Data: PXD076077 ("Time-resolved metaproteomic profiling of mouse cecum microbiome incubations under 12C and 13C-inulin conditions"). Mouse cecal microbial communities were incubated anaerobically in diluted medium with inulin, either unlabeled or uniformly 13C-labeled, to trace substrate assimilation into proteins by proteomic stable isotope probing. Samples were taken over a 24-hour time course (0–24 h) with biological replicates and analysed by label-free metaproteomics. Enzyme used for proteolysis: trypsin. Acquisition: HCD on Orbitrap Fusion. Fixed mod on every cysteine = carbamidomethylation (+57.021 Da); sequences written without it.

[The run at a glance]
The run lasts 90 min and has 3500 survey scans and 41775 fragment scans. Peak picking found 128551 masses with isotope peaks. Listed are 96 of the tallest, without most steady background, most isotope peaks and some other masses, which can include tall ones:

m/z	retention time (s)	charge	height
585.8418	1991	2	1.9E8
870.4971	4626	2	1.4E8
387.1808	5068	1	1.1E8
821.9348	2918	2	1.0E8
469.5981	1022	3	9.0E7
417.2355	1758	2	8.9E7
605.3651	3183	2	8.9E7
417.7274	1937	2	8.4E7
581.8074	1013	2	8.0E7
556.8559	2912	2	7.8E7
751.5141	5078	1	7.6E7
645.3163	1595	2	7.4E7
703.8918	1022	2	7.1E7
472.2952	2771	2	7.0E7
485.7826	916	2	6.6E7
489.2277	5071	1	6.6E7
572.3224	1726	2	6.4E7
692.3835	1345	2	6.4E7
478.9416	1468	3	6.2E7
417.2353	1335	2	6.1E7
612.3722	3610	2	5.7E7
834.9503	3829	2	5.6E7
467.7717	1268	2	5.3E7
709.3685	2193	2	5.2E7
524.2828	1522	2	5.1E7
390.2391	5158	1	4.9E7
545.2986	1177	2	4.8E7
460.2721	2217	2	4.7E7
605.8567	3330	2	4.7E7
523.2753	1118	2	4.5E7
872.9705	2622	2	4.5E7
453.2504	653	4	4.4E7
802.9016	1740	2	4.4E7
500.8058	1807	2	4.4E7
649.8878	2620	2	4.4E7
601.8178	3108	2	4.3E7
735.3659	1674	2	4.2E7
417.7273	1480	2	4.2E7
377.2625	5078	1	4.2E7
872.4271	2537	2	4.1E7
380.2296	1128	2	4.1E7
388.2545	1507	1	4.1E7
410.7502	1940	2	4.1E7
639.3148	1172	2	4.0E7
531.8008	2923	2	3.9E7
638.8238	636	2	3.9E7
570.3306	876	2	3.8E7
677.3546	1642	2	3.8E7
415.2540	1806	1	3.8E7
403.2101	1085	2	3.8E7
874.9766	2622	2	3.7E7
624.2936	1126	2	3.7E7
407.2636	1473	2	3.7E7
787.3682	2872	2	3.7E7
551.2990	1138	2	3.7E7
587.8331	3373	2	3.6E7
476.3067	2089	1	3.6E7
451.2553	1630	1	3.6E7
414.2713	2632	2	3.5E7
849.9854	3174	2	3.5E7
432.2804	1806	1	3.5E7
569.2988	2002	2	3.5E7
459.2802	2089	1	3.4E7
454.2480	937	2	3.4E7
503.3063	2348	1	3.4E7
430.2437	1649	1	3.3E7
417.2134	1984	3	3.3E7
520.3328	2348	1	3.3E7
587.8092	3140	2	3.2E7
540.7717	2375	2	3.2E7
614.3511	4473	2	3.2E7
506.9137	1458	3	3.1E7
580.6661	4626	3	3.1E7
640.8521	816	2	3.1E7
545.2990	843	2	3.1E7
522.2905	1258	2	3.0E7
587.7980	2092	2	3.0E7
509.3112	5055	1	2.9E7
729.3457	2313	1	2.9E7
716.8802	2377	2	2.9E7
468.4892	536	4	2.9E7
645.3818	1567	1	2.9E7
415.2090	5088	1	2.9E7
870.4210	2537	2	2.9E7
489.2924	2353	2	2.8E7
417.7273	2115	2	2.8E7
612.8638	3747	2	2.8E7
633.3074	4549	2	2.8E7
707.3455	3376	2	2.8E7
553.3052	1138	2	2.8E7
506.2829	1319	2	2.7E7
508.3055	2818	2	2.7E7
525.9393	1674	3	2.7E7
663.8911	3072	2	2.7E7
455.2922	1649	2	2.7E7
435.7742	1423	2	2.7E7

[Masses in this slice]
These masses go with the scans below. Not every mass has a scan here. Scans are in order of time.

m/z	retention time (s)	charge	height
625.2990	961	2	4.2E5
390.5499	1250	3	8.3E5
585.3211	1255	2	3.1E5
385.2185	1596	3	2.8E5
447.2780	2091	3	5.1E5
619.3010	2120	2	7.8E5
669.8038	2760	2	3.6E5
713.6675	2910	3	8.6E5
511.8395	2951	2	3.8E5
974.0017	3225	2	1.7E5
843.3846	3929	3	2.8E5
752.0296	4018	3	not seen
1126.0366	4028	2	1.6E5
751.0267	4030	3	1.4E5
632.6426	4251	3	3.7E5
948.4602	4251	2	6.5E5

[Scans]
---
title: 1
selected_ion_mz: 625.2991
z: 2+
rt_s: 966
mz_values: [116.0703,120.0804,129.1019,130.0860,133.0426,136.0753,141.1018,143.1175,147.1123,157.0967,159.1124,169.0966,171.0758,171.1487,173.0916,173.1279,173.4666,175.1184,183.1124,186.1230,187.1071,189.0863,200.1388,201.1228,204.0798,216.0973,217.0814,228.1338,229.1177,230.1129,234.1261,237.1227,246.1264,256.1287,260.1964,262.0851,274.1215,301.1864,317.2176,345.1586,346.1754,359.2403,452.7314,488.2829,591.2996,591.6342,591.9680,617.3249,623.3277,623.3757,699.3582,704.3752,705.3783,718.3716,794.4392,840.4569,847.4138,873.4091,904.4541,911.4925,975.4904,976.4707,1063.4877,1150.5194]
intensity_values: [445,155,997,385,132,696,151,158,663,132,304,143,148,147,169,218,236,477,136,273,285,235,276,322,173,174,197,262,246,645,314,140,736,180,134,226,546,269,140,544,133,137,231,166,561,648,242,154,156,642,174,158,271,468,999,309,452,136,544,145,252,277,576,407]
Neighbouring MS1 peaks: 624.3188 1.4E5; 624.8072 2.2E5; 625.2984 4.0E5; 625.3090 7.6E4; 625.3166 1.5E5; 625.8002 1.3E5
Fragment annotation:
159.1124: a2
169.0966: b2-18
175.1184: y1
187.1071: b2
256.1287: b3-18
359.2403: y3
488.2829: y4
617.3249: y5
718.3716: y6
847.4138: y7
1063.4877: y9
1150.5194: y10
Matches:
#1 VSSEETEEALR [secure]

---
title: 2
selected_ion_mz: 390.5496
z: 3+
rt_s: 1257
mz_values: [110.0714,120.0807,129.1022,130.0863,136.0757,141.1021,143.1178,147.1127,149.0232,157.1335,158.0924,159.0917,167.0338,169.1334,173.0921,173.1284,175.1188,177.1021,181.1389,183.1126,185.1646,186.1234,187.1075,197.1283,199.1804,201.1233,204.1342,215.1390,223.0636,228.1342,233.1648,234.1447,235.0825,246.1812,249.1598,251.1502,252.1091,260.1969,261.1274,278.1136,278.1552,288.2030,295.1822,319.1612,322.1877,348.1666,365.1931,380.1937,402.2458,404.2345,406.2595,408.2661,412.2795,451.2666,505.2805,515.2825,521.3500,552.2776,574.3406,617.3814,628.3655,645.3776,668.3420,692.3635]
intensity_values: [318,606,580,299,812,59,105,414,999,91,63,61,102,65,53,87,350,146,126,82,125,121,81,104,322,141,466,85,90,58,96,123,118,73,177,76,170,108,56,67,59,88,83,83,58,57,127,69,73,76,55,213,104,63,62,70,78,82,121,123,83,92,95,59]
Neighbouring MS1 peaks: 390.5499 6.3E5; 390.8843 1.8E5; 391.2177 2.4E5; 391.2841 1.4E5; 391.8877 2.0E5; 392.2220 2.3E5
Fragment annotation:
110.0714: H immonium
129.1022: y1-18
130.0863: y1-17
147.1127: y1
186.1234: y2-18
187.1075: y2-17
199.1804: a2
204.1342: y2
319.1612: y3
365.1931: internal INH
515.2825: y5-64
574.3406: b5-17
628.3655: y6-64
692.3635: y6
Matches:
#1 LINHLM(ox)IDGK [probable]

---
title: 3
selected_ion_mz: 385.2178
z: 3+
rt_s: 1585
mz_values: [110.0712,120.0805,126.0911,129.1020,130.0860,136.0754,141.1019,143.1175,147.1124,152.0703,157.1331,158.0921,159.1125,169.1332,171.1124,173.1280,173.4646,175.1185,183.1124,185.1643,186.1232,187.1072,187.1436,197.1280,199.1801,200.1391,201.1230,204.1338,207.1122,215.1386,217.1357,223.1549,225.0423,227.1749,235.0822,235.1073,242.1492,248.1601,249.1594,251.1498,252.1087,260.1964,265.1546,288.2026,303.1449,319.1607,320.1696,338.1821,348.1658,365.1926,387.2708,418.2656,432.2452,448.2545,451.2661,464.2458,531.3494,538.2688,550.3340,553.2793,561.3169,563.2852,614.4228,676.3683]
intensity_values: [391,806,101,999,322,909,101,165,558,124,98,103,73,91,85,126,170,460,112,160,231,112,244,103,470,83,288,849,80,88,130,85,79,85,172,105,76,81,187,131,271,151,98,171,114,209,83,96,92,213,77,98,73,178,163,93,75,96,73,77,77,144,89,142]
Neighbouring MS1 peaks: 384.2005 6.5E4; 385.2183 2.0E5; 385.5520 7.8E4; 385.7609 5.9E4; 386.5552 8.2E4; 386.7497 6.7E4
Relative to scan 2, the neutral mass is about 16.00 Da lighter. Recurring here: that scan's y1, y2 and y3. Shifted by that mass: scan 2's y6 to 676.3683.
Fragment annotation:
110.0712: H immonium
129.1020: y1-18
130.0860: y1-17
147.1124: y1
186.1232: y2-18
187.1072: y2-17
199.1801: a2
204.1338: y2
227.1749: b2
319.1607: y3
365.1926: internal INH
432.2452: y4
563.2852: y5
676.3683: y6
Matches:
#1 LINHLMIDGK [secure]

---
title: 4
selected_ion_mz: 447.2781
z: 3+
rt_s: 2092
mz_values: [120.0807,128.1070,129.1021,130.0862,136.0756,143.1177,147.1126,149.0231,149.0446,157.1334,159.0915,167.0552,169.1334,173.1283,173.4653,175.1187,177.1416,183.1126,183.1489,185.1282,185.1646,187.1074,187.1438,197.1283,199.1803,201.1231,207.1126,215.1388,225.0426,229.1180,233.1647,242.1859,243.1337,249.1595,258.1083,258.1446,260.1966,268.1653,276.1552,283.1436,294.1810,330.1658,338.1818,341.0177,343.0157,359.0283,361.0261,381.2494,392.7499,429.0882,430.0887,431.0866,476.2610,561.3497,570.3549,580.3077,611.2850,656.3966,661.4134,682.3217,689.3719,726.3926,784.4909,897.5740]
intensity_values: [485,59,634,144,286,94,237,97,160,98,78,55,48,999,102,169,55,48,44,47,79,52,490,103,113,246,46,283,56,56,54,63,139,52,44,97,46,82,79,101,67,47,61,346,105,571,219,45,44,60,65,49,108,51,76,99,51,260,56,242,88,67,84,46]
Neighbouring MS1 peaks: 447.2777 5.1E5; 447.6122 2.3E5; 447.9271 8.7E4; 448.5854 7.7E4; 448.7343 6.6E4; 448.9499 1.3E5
Fragment annotation:
129.1021: y1-18
130.0862: y1-17
147.1126: y1
173.1283: a2
183.1126: b2-18
201.1231: b2
258.1446: y2-18
268.1653: internal PVA
276.1552: y2
330.1658: b3
381.2494: internal PVAI
392.7499: y7(2+)
561.3497: y10-18(2+)
570.3549: y10(2+)
656.3966: y6
784.4909: y7
897.5740: y8
Matches:
#1 TVELIKPVAIEK [secure]

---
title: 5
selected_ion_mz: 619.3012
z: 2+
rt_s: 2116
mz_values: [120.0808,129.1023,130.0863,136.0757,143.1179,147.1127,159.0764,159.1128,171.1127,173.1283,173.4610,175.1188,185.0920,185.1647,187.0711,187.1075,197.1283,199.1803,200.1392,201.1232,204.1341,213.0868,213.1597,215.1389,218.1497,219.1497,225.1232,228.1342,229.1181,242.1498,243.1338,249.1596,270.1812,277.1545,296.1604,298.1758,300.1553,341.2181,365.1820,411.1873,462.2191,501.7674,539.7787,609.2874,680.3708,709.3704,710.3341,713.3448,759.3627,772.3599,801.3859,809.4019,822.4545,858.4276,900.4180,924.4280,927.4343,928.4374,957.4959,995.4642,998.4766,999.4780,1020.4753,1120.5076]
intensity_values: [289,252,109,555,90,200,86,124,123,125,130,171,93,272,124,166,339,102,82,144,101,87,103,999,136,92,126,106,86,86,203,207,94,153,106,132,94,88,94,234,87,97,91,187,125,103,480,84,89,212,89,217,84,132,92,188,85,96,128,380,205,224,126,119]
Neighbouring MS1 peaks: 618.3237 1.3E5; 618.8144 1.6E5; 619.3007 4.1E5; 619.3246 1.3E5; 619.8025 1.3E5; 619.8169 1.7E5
Fragment annotation:
120.0808: F immonium
129.1023: y1-18
130.0863: y1-17
147.1127: y1
200.1392: y2-18
201.1232: y2-17
215.1389: a2
218.1497: y2
225.1232: b2-18
243.1338: b2
296.1604: b3-18
300.1553: internal IAD
411.1873: b4-18
462.2191: y4
609.2874: y5
710.3341: y6
809.4019: y7
924.4280: y8
995.4642: y9
Matches:
#1 EIADVTFDEAK [secure]

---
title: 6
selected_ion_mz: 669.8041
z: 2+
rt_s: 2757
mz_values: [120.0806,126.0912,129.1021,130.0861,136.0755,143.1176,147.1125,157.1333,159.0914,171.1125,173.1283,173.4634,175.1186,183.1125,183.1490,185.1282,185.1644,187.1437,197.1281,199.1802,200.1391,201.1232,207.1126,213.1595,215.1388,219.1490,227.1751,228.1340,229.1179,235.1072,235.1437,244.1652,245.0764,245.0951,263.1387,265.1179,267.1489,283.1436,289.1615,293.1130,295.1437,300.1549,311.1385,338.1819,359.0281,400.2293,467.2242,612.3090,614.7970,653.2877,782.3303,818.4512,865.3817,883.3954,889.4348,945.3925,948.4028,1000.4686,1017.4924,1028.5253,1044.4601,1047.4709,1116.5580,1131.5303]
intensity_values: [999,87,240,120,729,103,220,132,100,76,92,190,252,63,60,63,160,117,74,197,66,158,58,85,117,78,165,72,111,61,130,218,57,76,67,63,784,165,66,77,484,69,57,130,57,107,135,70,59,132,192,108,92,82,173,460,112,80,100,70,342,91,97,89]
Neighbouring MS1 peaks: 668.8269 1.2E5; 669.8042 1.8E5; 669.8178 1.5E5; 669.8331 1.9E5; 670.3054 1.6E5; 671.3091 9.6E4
Fragment annotation:
120.0806: F immonium
136.0755: Y immonium
175.1186: y1
235.1437: internal VY-28
245.0764: internal DE
263.1387: internal VY
265.1179: internal YE-28
267.1489: a2
293.1130: internal YE
295.1437: b2
338.1819: y2
467.2242: y3
653.2877: y5
782.3303: y6
945.3925: y7
1044.4601: y8
Matches:
#1 FFVYEADEYR [secure]

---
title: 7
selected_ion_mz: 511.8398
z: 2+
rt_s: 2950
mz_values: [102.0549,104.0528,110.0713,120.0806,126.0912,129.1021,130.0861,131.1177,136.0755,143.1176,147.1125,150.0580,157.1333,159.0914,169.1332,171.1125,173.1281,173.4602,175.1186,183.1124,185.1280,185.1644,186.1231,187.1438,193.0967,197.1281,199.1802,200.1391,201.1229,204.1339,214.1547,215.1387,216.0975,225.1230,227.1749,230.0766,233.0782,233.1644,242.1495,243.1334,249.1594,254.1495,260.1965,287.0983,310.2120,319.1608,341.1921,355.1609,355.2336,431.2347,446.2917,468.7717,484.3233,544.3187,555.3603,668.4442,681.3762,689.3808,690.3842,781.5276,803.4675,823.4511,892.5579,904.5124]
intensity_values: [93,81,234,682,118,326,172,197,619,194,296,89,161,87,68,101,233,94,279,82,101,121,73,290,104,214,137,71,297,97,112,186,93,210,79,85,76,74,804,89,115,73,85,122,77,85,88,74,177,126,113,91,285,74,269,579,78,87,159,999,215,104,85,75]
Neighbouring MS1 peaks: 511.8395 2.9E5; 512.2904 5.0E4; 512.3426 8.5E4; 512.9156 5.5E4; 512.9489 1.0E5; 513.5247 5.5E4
Fragment annotation:
175.1186: y1
214.1547: a2
225.1230: b2-17
242.1495: b2
310.2120: internal PVI
355.2336: b3
484.3233: y4
555.3603: y5
668.4442: y6
781.5276: y7
892.5579: y8-17
Matches:
#1 IQILAPVIR [secure]

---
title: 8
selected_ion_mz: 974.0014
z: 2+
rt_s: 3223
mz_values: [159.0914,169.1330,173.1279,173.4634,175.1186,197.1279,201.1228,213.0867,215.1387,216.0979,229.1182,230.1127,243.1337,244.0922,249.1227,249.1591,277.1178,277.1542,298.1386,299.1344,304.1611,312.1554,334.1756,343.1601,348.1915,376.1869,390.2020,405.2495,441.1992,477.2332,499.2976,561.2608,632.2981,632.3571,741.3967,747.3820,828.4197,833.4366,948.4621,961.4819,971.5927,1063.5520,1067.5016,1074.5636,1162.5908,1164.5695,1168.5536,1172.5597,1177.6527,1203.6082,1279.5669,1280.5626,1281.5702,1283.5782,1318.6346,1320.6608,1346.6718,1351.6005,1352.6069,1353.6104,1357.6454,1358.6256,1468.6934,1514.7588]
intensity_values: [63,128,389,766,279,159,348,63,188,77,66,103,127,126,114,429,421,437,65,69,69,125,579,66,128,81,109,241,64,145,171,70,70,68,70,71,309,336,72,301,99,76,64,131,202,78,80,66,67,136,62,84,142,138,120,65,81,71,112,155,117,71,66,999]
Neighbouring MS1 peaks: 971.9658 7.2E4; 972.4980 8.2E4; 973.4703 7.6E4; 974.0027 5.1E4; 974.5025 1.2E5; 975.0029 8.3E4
Fragment annotation:
175.1186: y1
249.1591: a2
277.1542: b2
312.1554: internal PVD
334.1756: b3
441.1992: internal PVDE
499.2976: y5
741.3967: y7
961.4819: y9
1074.5636: y10
1203.6082: y11
1318.6346: y12
1514.7588: y14
Matches:
#1 YIGVPVDEIGYNQPAGVR [secure]

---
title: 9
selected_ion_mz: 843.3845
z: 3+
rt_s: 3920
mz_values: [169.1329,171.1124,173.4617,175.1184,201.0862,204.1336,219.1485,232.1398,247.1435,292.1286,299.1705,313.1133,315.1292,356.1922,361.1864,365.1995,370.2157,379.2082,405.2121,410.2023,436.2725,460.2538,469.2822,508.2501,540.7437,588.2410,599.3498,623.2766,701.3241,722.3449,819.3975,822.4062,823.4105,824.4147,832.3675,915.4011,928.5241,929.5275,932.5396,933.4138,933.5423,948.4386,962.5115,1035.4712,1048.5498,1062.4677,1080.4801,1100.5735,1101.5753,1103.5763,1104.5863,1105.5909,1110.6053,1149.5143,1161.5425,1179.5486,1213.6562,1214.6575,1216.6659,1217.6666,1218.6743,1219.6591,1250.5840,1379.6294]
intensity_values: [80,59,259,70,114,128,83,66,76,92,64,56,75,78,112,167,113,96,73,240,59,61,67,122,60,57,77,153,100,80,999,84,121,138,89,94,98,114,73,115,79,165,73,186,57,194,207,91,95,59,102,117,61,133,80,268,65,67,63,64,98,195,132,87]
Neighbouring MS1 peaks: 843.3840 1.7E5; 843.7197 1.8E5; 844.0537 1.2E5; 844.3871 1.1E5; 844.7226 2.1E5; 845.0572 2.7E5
Fragment annotation:
171.1124: internal VA
175.1184: y1
201.0862: internal AE
219.1485: internal FV-28
232.1398: y2
247.1435: internal FV
315.1292: internal AEN
379.2082: y3
410.2023: y7(2+)
508.2501: y4
540.7437: b9(2+)
588.2410: b5
623.2766: y5
701.3241: b6
722.3449: y6
819.3975: y7
832.3675: b7
915.4011: b8-18
933.4138: b8
948.4386: y8
1035.4712: y9
1062.4677: b9-18
1080.4801: b9
1149.5143: y10
1161.5425: b10-18
1179.5486: b10
1250.5840: b11
1379.6294: b12
Matches:
#1 EGTYHIMTFVAENSEPVDEFGR [secure]

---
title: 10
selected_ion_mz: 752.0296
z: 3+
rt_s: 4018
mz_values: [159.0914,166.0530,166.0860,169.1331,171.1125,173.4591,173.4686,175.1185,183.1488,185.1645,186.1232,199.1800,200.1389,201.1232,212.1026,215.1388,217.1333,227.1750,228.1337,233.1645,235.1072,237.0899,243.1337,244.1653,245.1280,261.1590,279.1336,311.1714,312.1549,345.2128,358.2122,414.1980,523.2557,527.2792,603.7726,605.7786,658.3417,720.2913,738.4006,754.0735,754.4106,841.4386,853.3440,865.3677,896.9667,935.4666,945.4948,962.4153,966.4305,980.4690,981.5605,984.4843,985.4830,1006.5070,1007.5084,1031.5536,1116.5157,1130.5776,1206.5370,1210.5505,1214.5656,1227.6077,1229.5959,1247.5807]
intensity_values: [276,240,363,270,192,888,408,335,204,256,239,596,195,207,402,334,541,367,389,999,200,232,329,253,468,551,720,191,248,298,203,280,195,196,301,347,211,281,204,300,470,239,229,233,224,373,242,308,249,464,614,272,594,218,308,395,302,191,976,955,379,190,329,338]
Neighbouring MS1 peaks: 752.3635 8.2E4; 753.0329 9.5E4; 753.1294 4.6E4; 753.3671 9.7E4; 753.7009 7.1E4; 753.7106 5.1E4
Fragment annotation:
175.1185: y1
200.1389: a2
228.1337: b2
603.7726: y10(2+)
720.2913: y6
754.4106: b8-18
962.4153: y8
1206.5370: y10
Matches:
#1 QVVSVTSACIPFLENDDSNR via the M+3 peak [favoured]

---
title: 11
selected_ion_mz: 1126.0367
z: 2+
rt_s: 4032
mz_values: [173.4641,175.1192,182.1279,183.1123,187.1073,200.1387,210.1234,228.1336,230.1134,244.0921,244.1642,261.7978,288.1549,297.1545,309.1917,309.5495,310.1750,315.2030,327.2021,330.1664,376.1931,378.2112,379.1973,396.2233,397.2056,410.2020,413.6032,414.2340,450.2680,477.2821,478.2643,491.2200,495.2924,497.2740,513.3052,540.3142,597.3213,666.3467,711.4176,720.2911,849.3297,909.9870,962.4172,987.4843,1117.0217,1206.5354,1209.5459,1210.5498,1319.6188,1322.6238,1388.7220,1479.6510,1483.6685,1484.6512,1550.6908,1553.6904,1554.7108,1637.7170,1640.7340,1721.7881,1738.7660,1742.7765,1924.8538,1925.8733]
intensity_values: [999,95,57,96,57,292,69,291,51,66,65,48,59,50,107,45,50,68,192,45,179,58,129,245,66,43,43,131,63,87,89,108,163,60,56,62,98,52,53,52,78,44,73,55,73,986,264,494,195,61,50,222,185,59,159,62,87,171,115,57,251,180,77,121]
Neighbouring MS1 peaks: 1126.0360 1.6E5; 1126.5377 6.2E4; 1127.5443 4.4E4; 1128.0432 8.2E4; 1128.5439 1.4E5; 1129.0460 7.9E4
Fragment annotation:
175.1192: y1
187.1073: internal VS
200.1387: a2
210.1234: b2-18
228.1336: b2
244.0921: internal EN
288.1549: internal SVT
309.1917: b3-18
310.1750: b3-17
327.2021: b3
376.1931: y3
396.2233: b4-18
397.2056: b4-17
414.2340: b4
491.2200: y4
495.2924: b5-18
513.3052: b5
597.3213: b6-17
720.2911: y6
849.3297: y7
962.4172: y8
1117.0217: precursor-18(2+)
1206.5354: y10
1319.6188: y11
1479.6510: y12
1550.6908: y13
1637.7170: y14
1738.7660: y15
1924.8538: y17
1925.8733: y17 M+1
Matches:
#1 QVVSVTSACIPFLENDDSNR [secure]

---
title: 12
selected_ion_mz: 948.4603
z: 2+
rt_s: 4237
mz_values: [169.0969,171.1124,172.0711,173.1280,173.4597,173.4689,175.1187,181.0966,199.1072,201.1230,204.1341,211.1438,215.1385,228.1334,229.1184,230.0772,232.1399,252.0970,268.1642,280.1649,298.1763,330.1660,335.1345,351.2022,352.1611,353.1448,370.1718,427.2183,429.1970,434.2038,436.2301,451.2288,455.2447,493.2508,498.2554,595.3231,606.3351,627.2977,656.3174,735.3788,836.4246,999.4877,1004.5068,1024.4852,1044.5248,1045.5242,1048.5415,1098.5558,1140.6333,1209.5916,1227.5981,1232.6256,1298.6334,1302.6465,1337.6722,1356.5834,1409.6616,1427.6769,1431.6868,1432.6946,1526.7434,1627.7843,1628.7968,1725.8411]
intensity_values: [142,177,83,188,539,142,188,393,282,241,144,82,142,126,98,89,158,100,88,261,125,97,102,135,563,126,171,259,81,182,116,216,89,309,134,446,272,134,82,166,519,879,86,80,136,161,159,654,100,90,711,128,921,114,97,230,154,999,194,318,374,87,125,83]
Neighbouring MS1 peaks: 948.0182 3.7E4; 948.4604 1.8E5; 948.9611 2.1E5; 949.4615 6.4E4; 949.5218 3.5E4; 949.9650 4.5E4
Fragment annotation:
171.1124: internal LG
172.0711: b2
173.1280: internal TV-28
175.1187: y1
181.0966: internal PT-18
199.1072: internal PT
201.1230: internal TV
228.1334: internal LGG
229.1184: internal VE
232.1399: y2
252.0970: b3-17
280.1649: internal PTV-18
298.1763: internal PTV
330.1660: internal TVE
352.1611: b4-18
353.1448: b4-17
370.1718: b4
427.2183: internal PTVE
429.1970: internal VEAE
436.2301: y4
451.2288: b5-18
493.2508: y5
498.2554: internal PTVEA
606.3351: y6
627.2977: internal PTVEAE
735.3788: y7
836.4246: y8
999.4877: y9
1098.5558: y10
1209.5916: y11-18
1227.5981: y11
1298.6334: y12
1409.6616: y13-18
1427.6769: y13
1526.7434: y14
1627.7843: y15
1628.7968: y15 M+1
Matches:
#1 GNPTVEAEVYTELGGFGR [secure]

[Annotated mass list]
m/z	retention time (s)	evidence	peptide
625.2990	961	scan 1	VSSEETEEALR
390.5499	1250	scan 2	LINHLM(ox)IDGK
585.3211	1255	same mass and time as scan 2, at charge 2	LINHLM(ox)IDGK
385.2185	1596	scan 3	LINHLMIDGK
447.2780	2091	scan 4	TVELIKPVAIEK
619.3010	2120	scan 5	EIADVTFDEAK
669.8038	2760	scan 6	FFVYEADEYR
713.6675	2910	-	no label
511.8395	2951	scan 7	IQILAPVIR
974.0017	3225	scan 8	YIGVPVDEIGYNQPAGVR
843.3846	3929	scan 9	EGTYHIMTFVAENSEPVDEFGR
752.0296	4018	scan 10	QVVSVTSACIPFLENDDSNR via the M+3 peak (uncertain)
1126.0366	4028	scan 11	QVVSVTSACIPFLENDDSNR
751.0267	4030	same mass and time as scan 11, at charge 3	QVVSVTSACIPFLENDDSNR
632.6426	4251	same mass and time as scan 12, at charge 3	GNPTVEAEVYTELGGFGR
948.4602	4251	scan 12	GNPTVEAEVYTELGGFGR